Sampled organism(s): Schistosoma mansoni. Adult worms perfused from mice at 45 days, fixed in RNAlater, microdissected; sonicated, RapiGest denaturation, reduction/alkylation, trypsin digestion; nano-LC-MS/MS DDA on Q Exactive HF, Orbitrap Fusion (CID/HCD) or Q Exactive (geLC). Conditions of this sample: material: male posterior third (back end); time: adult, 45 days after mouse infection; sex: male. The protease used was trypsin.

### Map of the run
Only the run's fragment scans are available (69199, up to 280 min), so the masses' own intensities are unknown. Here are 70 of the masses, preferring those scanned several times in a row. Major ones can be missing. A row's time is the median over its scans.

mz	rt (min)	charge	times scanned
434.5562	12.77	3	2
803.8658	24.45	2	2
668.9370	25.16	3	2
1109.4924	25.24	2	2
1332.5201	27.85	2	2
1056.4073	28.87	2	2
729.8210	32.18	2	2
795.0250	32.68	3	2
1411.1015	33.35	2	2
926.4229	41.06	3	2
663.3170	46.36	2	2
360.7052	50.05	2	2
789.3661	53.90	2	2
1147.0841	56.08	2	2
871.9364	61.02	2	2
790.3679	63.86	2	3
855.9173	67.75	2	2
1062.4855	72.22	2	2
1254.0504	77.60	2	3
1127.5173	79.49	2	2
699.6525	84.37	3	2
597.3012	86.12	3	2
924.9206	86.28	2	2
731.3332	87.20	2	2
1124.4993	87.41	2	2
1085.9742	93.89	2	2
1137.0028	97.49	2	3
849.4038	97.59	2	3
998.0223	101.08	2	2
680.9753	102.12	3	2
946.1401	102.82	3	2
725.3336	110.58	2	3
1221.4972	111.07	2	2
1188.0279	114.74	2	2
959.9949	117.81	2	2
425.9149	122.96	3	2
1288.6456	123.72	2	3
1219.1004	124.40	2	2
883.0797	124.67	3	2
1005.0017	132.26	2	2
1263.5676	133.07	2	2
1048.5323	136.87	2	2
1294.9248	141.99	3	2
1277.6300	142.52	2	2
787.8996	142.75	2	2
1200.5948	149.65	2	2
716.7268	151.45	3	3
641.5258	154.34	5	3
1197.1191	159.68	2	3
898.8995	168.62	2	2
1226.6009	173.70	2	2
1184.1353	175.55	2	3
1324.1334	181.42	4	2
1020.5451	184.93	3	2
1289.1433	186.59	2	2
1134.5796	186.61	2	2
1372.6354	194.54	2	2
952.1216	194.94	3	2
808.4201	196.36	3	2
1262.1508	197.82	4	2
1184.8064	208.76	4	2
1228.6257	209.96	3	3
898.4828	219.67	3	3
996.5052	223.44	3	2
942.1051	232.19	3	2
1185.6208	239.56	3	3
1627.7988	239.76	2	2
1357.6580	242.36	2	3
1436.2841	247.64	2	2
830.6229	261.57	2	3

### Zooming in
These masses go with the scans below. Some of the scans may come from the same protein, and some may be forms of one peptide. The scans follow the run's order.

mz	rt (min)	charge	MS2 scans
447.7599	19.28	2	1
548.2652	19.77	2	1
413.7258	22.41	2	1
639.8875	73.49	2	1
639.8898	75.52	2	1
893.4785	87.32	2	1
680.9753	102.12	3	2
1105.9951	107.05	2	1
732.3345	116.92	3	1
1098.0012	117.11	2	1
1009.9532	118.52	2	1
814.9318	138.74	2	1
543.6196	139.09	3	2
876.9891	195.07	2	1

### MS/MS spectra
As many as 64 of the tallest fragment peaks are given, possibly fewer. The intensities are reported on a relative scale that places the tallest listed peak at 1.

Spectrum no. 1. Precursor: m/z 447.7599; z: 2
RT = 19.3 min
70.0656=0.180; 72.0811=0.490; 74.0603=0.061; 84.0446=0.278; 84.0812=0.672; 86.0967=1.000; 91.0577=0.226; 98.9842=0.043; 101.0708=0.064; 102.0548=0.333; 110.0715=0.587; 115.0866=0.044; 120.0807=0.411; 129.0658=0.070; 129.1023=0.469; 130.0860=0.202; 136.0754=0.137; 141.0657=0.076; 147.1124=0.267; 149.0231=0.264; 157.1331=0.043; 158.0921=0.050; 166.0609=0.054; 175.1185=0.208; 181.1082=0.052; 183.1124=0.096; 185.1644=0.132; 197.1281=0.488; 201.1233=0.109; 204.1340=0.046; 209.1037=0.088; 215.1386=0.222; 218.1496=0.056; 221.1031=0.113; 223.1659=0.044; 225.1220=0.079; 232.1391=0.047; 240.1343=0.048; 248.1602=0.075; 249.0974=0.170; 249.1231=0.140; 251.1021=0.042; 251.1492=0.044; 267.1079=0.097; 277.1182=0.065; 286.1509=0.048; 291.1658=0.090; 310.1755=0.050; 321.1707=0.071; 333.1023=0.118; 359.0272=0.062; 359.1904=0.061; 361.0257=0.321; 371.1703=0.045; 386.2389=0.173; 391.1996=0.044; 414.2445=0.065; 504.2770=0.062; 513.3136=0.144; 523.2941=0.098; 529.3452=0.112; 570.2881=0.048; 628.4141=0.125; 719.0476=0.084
Labelled peaks: y1 +R (175.1185) | y4 +LIQ (529.3452) | y5 +V (628.4141) | b2 +EH (267.1079) | b4^2 +VL (240.1343) | y1-NH3 (158.0921) | y2-NH3 (286.1509) | b2-H2O (249.0974) | a1 (102.0548) | immonium V (72.0811) | immonium E-H2O (84.0446) | immonium L/I (86.0967) | immonium Q (101.0708) | immonium H (110.0715)
Sequences that fit:
1. EHVLIQR (prob. 0.98)
Source protein: Seipin (G4VCL9)

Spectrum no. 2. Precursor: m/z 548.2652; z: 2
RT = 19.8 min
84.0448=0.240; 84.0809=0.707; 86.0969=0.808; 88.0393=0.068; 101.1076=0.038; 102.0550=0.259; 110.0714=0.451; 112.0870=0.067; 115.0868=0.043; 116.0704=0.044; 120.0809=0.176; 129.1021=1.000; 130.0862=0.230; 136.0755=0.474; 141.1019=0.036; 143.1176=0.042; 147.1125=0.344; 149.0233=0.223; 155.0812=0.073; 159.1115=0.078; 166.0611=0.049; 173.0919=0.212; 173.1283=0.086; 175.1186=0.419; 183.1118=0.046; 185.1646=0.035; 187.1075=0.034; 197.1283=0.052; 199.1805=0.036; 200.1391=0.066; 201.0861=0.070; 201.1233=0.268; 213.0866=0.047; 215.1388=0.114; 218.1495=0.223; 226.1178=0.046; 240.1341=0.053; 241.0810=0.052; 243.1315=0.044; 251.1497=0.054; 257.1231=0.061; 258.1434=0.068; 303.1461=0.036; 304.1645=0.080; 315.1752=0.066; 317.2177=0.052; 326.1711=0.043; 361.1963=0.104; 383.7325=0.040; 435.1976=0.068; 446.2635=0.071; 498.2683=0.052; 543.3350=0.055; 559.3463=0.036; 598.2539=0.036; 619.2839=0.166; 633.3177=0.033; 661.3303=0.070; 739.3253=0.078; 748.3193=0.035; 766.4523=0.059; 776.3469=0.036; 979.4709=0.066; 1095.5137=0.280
Labelled peaks: y1 +R (175.1186) | y2 +E (304.1645) | y4 +PP (498.2683) | y5 +Y (661.3303) | y6 +D (776.3469) | b3 +YRD (435.1976) | b4 +Y (598.2539) | b2-NH3 (303.1461) | p (1095.5137) | immonium E-H2O (84.0448) | immonium D (88.0393) | immonium E (102.0550) | immonium R-NH3 (112.0870) | immonium Y (136.0755)
Sequences that fit:
1. YRDYPPER (prob. 0.90)
Source protein: Putative rna binding motif protein 4,lark (G4V7B4)

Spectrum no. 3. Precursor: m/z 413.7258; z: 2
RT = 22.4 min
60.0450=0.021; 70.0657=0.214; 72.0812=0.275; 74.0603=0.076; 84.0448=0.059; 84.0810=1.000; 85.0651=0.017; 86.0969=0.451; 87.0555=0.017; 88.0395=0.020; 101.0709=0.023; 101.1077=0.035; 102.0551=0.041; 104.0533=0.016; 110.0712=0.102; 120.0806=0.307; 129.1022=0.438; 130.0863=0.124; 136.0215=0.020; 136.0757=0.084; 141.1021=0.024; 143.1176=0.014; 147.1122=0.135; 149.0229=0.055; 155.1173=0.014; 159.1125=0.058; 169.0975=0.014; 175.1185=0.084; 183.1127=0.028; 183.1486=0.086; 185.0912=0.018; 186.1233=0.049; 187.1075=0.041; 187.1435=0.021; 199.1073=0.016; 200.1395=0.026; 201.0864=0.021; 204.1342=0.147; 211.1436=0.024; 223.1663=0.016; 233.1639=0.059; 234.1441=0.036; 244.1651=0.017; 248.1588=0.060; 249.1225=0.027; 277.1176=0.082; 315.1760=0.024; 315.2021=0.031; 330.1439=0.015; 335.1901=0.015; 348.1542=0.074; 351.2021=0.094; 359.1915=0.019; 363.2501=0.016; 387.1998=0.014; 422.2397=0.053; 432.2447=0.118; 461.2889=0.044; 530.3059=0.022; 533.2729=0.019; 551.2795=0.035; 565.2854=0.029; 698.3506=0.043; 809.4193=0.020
Labelled peaks: y1 +K (147.1122) | y2 +G (204.1342) | y3 +F (351.2021) | y4 +A (422.2397) | y5 +E (551.2795) | y6 +F (698.3506) | y1-H2O (129.1022) | y1-NH3 (130.0863) | y2-H2O (186.1233) | y2-NH3 (187.1075) | y5-H2O (533.2729) | b3-H2O (387.1998) | a1 (101.1077) | int FEA-H2O (330.1439) | int FEA (348.1542) | immonium E-H2O (84.0448) | immonium K-NH3 (84.0810) | immonium E (102.0551) | immonium F (120.0806)
Sequences that fit:
1. KFEAFGK (prob. 0.99)
Source protein: Putative rna binding motif protein 4,lark (G4V7B4)

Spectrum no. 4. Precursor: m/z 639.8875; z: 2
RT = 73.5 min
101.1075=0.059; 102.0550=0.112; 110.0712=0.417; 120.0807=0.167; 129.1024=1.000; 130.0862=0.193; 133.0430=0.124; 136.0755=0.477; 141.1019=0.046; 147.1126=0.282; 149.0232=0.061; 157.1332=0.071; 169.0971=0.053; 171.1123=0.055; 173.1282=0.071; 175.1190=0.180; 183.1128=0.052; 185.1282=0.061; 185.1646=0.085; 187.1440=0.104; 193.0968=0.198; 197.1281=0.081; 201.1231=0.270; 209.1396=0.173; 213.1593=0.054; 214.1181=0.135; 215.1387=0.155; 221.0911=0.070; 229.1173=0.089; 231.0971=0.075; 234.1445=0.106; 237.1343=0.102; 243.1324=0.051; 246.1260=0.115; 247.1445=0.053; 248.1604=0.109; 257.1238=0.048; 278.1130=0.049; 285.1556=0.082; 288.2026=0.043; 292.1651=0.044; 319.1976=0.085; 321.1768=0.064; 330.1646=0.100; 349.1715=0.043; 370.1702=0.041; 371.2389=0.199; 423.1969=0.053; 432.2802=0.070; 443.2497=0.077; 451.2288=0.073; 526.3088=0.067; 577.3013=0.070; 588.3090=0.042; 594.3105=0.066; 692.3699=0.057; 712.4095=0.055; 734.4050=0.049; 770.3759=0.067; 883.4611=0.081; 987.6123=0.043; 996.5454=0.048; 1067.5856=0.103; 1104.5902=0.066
Labelled peaks: y1 +K (147.1126) | y2 +T (248.1604) | y3 +A (319.1976) | y4 +L (432.2802) | y9 (987.6123) | b2 +KY (292.1651) | b6 (734.4050) | y1-H2O (129.1024) | y1-NH3 (130.0862) | a1 (101.1075) | immonium E (102.0550) | immonium Y (136.0755)
Sequences that fit:
1. KYTEVIILATK (prob. 0.99)
Source protein: 40S ribosomal protein S3 (C4Q4Q6)

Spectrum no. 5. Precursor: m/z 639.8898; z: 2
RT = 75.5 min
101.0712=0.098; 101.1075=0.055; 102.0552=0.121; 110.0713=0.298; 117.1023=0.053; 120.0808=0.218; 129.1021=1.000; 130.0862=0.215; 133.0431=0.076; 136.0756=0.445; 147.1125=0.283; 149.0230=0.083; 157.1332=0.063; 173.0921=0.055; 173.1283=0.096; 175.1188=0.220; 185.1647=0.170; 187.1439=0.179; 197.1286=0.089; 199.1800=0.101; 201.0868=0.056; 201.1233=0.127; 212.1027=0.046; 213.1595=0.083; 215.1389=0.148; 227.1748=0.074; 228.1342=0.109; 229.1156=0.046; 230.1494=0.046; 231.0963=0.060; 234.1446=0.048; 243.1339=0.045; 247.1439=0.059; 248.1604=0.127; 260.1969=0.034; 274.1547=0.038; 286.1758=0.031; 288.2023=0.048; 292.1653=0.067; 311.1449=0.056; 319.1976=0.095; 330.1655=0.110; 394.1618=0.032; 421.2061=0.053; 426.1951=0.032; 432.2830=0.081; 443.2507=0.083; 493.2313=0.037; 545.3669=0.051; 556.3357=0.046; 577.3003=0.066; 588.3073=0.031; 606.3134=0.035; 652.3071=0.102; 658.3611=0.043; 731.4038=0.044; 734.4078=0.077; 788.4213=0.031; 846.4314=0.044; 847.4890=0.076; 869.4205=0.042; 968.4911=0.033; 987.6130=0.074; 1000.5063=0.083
Same precursor as scan 4, but 2 min later. Recurring here: that scan's b2, b6, y1, y2, y3, y4 and y9.
Labelled peaks: y1 +K (147.1125) | y2 +T (248.1604) | y3 +A (319.1976) | y4 +L (432.2830) | y5 +I (545.3669) | y9 (987.6130) | b2 +KY (292.1653) | b6 (734.4078) | b7 +I (847.4890) | y1-H2O (129.1021) | y1-NH3 (130.0862) | y2-H2O (230.1494) | b2-H2O (274.1547) | a1 (101.1075) | int LAT (286.1758) | int TEV (330.1655) | int YTE (394.1618) | int TEVI (443.2507) | int YTEV (493.2313) | immonium E (102.0552) | immonium Y (136.0756)
Sequences that fit:
1. KYTEVIILATK (prob. 0.99)
Source protein: 40S ribosomal protein S3 (C4Q4Q6)

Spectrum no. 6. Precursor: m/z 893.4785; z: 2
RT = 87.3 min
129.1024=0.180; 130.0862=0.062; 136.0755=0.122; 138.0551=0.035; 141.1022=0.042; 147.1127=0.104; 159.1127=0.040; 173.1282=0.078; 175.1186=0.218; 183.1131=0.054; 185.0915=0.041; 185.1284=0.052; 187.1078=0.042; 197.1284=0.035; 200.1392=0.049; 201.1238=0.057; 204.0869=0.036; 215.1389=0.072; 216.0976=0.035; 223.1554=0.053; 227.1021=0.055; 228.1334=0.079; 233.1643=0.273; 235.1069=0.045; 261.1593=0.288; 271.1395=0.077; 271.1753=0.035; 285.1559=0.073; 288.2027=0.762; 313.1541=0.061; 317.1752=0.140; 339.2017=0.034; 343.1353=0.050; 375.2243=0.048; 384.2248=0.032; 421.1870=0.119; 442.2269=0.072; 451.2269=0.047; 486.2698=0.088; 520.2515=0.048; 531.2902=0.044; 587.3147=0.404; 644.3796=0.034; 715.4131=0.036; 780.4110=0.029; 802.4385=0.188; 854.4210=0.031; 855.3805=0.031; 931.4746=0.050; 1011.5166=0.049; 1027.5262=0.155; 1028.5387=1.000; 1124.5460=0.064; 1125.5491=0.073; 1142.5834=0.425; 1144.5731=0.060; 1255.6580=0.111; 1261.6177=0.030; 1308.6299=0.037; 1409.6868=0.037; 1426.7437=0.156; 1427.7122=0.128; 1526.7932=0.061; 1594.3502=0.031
Labelled peaks: y1 +R (175.1186) | y2 +L (288.2027) | y5 +PSD (587.3147) | y6 +K (715.4131) | y7 +S (802.4385) | y8 +E (931.4746) | y9 +P (1028.5387) | y10 +N (1142.5834) | y11 +L (1255.6580) | y13 +GN (1426.7437) | b2 +IF (261.1593) | b5 +VGN (531.2902) | b6 +L (644.3796) | y2-NH3 (271.1753) | y9-NH3 (1011.5166) | y10-NH3 (1125.5491) | y13-NH3 (1409.6868) | a2 (233.1643) | int PS (185.0915) | int NL-CO (200.1392) | int PE (227.1021) | int NL (228.1334) | int VGN (271.1395) | int GNL (285.1559) | int VGNL (384.2248) | int PESK (442.2269)
Sequences that fit:
1. IFVGNLNPESKPSDLR (prob. 0.99)
Source protein: Putative rna binding motif protein 4,lark (G4V7B4)

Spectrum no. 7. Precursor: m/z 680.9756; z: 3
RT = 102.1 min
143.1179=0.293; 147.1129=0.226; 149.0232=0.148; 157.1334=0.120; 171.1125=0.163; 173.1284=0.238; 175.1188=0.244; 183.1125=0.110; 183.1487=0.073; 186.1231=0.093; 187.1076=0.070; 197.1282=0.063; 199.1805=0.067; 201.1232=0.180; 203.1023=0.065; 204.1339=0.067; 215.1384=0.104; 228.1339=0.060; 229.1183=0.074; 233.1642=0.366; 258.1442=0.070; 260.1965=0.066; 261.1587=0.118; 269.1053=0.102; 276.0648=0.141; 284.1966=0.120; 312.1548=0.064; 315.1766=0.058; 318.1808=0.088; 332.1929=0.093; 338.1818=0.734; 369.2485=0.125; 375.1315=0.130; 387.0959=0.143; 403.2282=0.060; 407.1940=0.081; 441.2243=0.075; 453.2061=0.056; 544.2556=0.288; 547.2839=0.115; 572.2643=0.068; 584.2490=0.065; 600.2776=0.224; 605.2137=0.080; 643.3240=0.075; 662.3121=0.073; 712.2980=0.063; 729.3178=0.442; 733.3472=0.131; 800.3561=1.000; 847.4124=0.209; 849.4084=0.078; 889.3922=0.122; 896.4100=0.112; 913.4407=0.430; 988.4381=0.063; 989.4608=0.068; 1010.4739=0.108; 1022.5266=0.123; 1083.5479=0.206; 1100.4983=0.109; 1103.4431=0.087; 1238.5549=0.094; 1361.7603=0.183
Labelled peaks: y1 +K (147.1129) | y3 +ME (407.1940) | y4 +H (544.2556) | y5 +V (643.3240) | y7 +GF (847.4124) | y8 +Y (1010.4739) | y10 +NN (1238.5549) | b2 +VT (201.1232) | b5 +EC(+57.02)D (605.2137) | y2-H2O (258.1442) | b2-H2O (183.1125) | b3-H2O (312.1548) | a2 (173.1284)
Sequences that fit:
1. VTEC(+57.02)DVVNNYGFVHMEK (prob. 0.99)
Source protein: Putative rna binding motif protein 4,lark (G4V7B4)

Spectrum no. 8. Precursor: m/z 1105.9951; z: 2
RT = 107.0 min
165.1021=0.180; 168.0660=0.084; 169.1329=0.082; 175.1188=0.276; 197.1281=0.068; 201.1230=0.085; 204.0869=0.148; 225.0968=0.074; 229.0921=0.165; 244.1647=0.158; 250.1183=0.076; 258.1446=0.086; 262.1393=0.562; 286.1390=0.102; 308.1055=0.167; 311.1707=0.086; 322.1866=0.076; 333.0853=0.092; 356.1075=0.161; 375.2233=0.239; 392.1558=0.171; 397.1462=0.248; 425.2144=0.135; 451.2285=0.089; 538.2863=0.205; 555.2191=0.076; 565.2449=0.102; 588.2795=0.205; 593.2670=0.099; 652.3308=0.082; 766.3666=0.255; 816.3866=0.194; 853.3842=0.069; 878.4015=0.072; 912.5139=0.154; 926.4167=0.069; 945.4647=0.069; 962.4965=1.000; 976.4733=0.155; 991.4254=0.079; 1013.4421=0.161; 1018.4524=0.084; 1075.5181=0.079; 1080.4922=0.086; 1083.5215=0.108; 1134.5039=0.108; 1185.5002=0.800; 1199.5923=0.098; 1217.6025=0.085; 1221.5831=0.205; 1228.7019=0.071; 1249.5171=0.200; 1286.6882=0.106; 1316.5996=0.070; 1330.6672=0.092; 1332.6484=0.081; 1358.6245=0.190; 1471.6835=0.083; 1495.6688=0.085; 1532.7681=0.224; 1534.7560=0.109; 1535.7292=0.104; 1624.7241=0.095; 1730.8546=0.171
Labelled peaks: y2 +DK (262.1393) | y3 +I (375.2233) | y4 +Y (538.2863) | y5 +N (652.3308) | y6 +N (766.3666) | y8 +PV (962.4965) | y11 +SGD (1221.5831) | y12 +H (1358.6245) | b2 +FC(+57.02) (308.1055) | b11 (1249.5171) | y8-NH3 (945.4647) | b8-CH4SO (926.4167) | b11-CH4SO (1185.5002) | b14-CH4SO (1495.6688) | int DGL (286.1390) | int PVN (311.1707) | int C(+57.02)DG (333.0853) | int NNY (392.1558) | int HSGD (397.1462) | int PVNN (425.2144) | int PVNNY (588.2795)
Sequences that fit:
1. FC(+57.02)DGLM(+15.99)IHSGDPVNNYIDK (prob. 0.99)
Source protein: 40S ribosomal protein S3 (C4Q4Q6)

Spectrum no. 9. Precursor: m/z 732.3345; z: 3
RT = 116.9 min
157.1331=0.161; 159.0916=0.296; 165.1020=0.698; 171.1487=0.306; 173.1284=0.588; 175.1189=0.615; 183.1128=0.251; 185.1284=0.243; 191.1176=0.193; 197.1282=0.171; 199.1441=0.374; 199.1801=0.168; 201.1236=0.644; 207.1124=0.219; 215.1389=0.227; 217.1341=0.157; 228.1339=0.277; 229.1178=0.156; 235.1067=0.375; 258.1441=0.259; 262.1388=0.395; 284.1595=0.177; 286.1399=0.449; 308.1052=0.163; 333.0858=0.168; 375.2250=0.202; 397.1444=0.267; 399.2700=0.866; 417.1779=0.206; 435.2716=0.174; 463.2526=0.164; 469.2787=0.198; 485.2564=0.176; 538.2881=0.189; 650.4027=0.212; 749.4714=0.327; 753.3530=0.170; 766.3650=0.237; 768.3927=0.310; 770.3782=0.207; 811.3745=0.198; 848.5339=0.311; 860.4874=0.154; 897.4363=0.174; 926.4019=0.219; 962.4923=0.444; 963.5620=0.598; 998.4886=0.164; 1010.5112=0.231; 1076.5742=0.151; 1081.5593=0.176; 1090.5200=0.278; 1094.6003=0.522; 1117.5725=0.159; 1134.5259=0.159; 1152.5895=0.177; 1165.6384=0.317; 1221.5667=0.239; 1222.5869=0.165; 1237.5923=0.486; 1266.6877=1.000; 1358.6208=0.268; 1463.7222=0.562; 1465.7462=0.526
Against scan 8, this peptide measures about 15.99 Da lighter. The peaks in common include that scan's b2, y2, y3, y4, y6, y8, y11 and y12.
Labelled peaks: y2 +DK (262.1388) | y3 +I (375.2250) | y4 +Y (538.2881) | y6 +NN (766.3650) | y8 +PV (962.4923) | y10 +GD (1134.5259) | y11 +S (1221.5667) | y12 +H (1358.6208) | b2 +FC(+57.02) (308.1052)
Sequences that fit:
1. FC(+57.02)DGLMIHSGDPVNNYIDK (prob. 0.90)
Source protein: 40S ribosomal protein S3 (C4Q4Q6)

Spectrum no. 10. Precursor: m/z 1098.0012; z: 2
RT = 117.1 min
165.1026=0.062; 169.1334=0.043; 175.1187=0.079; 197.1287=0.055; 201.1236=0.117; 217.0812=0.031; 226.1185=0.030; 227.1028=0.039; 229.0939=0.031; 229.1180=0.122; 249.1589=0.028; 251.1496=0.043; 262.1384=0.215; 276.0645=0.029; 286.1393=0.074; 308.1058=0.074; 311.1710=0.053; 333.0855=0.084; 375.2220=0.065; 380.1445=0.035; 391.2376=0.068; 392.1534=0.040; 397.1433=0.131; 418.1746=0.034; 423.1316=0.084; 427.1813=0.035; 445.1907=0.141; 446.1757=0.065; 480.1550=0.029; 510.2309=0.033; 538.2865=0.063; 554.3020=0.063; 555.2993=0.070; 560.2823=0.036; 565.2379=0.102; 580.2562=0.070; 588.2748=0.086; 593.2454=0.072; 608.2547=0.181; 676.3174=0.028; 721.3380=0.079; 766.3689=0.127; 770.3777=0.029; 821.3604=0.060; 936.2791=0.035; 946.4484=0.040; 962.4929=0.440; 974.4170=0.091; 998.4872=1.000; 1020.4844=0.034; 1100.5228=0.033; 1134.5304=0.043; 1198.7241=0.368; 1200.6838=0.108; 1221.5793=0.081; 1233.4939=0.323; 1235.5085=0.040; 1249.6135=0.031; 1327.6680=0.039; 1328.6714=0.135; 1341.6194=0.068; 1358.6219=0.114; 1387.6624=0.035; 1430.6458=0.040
Same neutral mass as scan 9, at another charge and at about the same time. The peaks in common include that scan's y2, y3, y4, y6, y8, y10, y11 and y12.
Labelled peaks: y2 +DK (262.1384) | y3 +I (375.2220) | y4 +Y (538.2865) | y6 +NN (766.3689) | y8 +PV (962.4929) | y10 +GD (1134.5304) | y11 +S (1221.5793) | y12 +H (1358.6219) | b2 +FC(+57.02) (308.1058) | b3 +D (423.1316) | b4 +G (480.1550) | b5 +L (593.2454) | b8 +MIH (974.4170) | b11 +SGD (1233.4939) | y12-NH3 (1341.6194) | b11-H2O^2 (608.2547) | a5 (565.2379) | int DGL (286.1393) | int PVN (311.1710) | int C(+57.02)DG (333.0855) | int NNY (392.1534) | int HSGD (397.1433) | int PVNNY (588.2748)
Sequences that fit:
1. FC(+57.02)DGLMIHSGDPVNNYIDK (prob. 0.99)
Source protein: 40S ribosomal protein S3 (C4Q4Q6)

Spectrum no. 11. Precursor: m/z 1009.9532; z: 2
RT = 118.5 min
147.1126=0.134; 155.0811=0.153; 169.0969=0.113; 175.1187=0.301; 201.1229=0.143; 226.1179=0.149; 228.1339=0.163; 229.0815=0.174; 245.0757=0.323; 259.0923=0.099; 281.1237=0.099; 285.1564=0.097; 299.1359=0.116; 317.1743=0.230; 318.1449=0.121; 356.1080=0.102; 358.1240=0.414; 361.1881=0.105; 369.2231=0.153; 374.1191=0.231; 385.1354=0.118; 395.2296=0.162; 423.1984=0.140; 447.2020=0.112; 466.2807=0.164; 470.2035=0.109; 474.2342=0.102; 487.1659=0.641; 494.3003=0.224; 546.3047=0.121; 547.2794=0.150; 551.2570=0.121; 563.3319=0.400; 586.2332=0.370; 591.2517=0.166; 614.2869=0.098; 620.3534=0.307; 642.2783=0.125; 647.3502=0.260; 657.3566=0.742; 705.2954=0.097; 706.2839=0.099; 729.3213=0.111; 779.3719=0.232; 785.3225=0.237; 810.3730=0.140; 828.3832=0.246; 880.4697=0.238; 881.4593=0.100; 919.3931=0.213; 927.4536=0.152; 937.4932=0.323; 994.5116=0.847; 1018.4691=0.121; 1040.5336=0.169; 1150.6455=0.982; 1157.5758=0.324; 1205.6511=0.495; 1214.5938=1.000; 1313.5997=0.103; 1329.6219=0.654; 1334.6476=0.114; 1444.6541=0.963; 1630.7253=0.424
Labelled peaks: y1 +R (175.1187) | y3 +PP (369.2231) | y4 +P (466.2807) | y5 +P (563.3319) | y6 +G (620.3534) | y8 +PY (880.4697) | y9 +G (937.4932) | y10 +G (994.5116) | y11 +Y (1157.5758) | y12 +G (1214.5938) | y13 +D (1329.6219) | y14 +D (1444.6541) | y15 +W (1630.7253) | b3 +YGP (318.1449) | y5-NH3 (546.3047) | int GPA (226.1179) | int PAWD (470.2035)
Sequences that fit:
1. YGPAWDDGYGGPYGPPPPR (prob. 0.99)
Source protein: Putative rna binding motif protein 4,lark (G4V7B4)

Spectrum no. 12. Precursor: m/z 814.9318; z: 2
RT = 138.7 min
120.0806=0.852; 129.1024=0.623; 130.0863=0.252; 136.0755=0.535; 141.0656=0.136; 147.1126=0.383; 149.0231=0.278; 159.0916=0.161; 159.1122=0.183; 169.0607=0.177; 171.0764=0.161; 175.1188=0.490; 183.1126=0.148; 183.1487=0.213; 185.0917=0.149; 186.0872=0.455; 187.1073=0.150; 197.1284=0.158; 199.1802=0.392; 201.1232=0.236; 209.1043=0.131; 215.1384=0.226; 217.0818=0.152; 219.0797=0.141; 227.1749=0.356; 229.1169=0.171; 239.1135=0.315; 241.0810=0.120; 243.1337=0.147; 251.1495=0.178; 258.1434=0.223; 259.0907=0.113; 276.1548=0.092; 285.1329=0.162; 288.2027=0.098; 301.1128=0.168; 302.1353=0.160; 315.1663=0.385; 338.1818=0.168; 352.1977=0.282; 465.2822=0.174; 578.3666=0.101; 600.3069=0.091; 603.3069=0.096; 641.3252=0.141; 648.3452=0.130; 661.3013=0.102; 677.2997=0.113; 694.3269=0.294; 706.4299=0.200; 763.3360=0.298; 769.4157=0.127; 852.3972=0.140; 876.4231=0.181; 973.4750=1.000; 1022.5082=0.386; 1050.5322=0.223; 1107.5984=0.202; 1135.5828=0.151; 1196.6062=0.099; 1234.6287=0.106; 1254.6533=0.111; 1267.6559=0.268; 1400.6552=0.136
Labelled peaks: y1 +K (147.1126) | y2 +E (276.1548) | y10 (1050.5322) | b6 (694.3269) | b8 +GT (852.3972) | b10 +LG (1022.5082) | b11 +L (1135.5828) | y1-H2O (129.1024) | y1-NH3 (130.0863) | y2-H2O (258.1434) | b6-NH3 (677.2997) | a11 (1107.5984) | immonium F (120.0806)
Sequences that fit:
1. RFGFADGTLGLFAEK (prob. 0.90)
Source protein: 40S ribosomal protein S3 (C4Q4Q6)

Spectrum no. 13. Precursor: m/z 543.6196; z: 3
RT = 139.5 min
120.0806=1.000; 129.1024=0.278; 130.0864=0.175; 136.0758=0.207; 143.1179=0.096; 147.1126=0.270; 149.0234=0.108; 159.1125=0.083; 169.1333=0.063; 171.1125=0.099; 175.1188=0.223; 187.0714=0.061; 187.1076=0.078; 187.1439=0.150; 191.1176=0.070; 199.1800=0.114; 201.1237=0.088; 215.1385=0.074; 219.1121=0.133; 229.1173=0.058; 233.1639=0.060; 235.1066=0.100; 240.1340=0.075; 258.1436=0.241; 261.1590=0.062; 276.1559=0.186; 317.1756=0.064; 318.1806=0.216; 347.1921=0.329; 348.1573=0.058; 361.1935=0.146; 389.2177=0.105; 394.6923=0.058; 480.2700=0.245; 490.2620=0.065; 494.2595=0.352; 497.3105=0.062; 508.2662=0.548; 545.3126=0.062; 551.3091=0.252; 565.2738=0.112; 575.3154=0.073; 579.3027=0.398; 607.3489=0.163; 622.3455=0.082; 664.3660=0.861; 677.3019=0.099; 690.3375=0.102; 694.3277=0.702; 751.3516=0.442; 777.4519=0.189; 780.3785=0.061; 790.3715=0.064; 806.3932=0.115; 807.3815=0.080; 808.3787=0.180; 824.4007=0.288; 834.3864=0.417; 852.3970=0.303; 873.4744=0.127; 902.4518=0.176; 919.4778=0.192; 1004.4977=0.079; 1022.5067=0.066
Same neutral mass as scan 12, in a different charge state. Shared peaks include that scan's b6, b8, b10, y1 and y2.
Labelled peaks: y1 +K (147.1126) | y2 +E (276.1559) | y3 +A (347.1921) | y4 +F (494.2595) | y5 +L (607.3489) | y6 +G (664.3660) | y7 +L (777.4519) | b3 +RFG (361.1935) | b4 +F (508.2662) | b5 +A (579.3027) | b6 +D (694.3277) | b7 +G (751.3516) | b8 +T (852.3970) | b10 +LG (1022.5067) | y1-H2O (129.1024) | y1-NH3 (130.0864) | y2-H2O (258.1436) | b4-H2O (490.2620) | b6-NH3 (677.3019) | b8-H2O (834.3864) | b10-H2O (1004.4977) | a4 (480.2700) | a5 (551.3091) | a8 (824.4007) | int LG-CO (143.1179) | int LG (171.1125) | int AD (187.0714) | int TL-CO (187.1439) | int FA-CO (191.1176) | int TL (215.1385) | int FA (219.1121) | int LF-CO (233.1639) | int LF (261.1590) | int GLF (318.1806) | int FAE (348.1573) | int GLFA (389.2177) | immonium F (120.0806)
Sequences that fit:
1. RFGFADGTLGLFAEK (prob. 0.99)
Source protein: 40S ribosomal protein S3 (C4Q4Q6)

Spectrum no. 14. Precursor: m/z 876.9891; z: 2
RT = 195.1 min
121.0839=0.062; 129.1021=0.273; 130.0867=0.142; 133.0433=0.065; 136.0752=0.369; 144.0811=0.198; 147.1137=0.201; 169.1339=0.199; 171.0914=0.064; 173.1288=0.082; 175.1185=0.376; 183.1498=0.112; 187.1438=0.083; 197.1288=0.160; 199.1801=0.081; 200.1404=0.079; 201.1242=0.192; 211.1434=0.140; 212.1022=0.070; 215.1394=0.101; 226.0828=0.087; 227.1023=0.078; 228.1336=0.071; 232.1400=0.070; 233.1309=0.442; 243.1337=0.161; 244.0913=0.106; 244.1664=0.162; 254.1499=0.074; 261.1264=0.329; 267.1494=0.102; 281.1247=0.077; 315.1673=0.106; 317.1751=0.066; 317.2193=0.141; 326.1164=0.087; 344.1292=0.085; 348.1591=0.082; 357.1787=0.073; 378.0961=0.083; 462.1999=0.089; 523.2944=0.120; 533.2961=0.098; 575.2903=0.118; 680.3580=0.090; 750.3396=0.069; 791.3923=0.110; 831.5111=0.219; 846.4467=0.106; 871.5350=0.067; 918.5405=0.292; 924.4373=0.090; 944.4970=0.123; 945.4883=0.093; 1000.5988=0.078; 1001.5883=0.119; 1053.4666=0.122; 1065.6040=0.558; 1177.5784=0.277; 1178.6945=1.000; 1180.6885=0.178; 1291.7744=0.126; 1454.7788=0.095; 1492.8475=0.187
Labelled peaks: y1 +R (175.1185) | y2 +G (232.1400) | y7 (831.5111) | y8 +S (918.5405) | y9 +F (1065.6040) | y10 +L (1178.6945) | y11 +I (1291.7744) | y13 +SN (1492.8475) | b2 +M(+15.99)I (261.1264) | b3 +S (348.1591) | b4 +N (462.1999) | b5 +I (575.2903) | b2-CH4SO (197.1288) | a2 (233.1309) | int IS-CO (173.1288) | int PL-CO (183.1498) | int NI-CO (200.1404) | int IS (201.1242) | int PL (211.1434) | int NI (228.1336) | int ISN (315.1673) | immonium Y (136.0752)
Sequences that fit:
1. M(+15.99)ISNILFSPLYIIGR (prob. 0.99)
Source protein: Seipin (G4VCL9)

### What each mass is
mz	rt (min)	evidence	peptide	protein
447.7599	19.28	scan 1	EHVLIQR	Seipin (G4VCL9)
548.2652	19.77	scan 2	YRDYPPER	Putative rna binding motif protein 4,lark (G4V7B4)
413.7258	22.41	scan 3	KFEAFGK	Putative rna binding motif protein 4,lark (G4V7B4)
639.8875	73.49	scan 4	KYTEVIILATK	40S ribosomal protein S3 (C4Q4Q6)
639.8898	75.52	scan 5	KYTEVIILATK	40S ribosomal protein S3 (C4Q4Q6)
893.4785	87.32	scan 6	IFVGNLNPESKPSDLR	Putative rna binding motif protein 4,lark (G4V7B4)
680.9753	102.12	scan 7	VTEC(+57.02)DVVNNYGFVHMEK	Putative rna binding motif protein 4,lark (G4V7B4)
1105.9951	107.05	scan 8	FC(+57.02)DGLM(+15.99)IHSGDPVNNYIDK	40S ribosomal protein S3 (C4Q4Q6)
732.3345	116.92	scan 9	FC(+57.02)DGLMIHSGDPVNNYIDK	40S ribosomal protein S3 (C4Q4Q6)
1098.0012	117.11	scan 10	FC(+57.02)DGLMIHSGDPVNNYIDK	40S ribosomal protein S3 (C4Q4Q6)
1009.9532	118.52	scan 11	YGPAWDDGYGGPYGPPPPR	Putative rna binding motif protein 4,lark (G4V7B4)
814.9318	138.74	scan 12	RFGFADGTLGLFAEK	40S ribosomal protein S3 (C4Q4Q6)
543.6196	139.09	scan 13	RFGFADGTLGLFAEK	40S ribosomal protein S3 (C4Q4Q6)
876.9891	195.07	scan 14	M(+15.99)ISNILFSPLYIIGR	Seipin (G4VCL9)

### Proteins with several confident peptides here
- Scans 1 and 14: 2 peptides of Seipin (G4VCL9). These scans cover residues 129-135 and 151-165 of its 291 residues.
- Scans 2, 3, 6, 7 and 11: 5 peptides of Putative rna binding motif protein 4,lark (G4V7B4). These scans cover residues 4-19, 21-44, 89-96 and 117-135 of its 286 residues.
- Scans 4, 5, 8, 9, 10, 12 and 13: 3 peptides of 40S ribosomal protein S3 (C4Q4Q6). These scans cover residues 46-56, 78-92 and 154-172 of its 230 residues.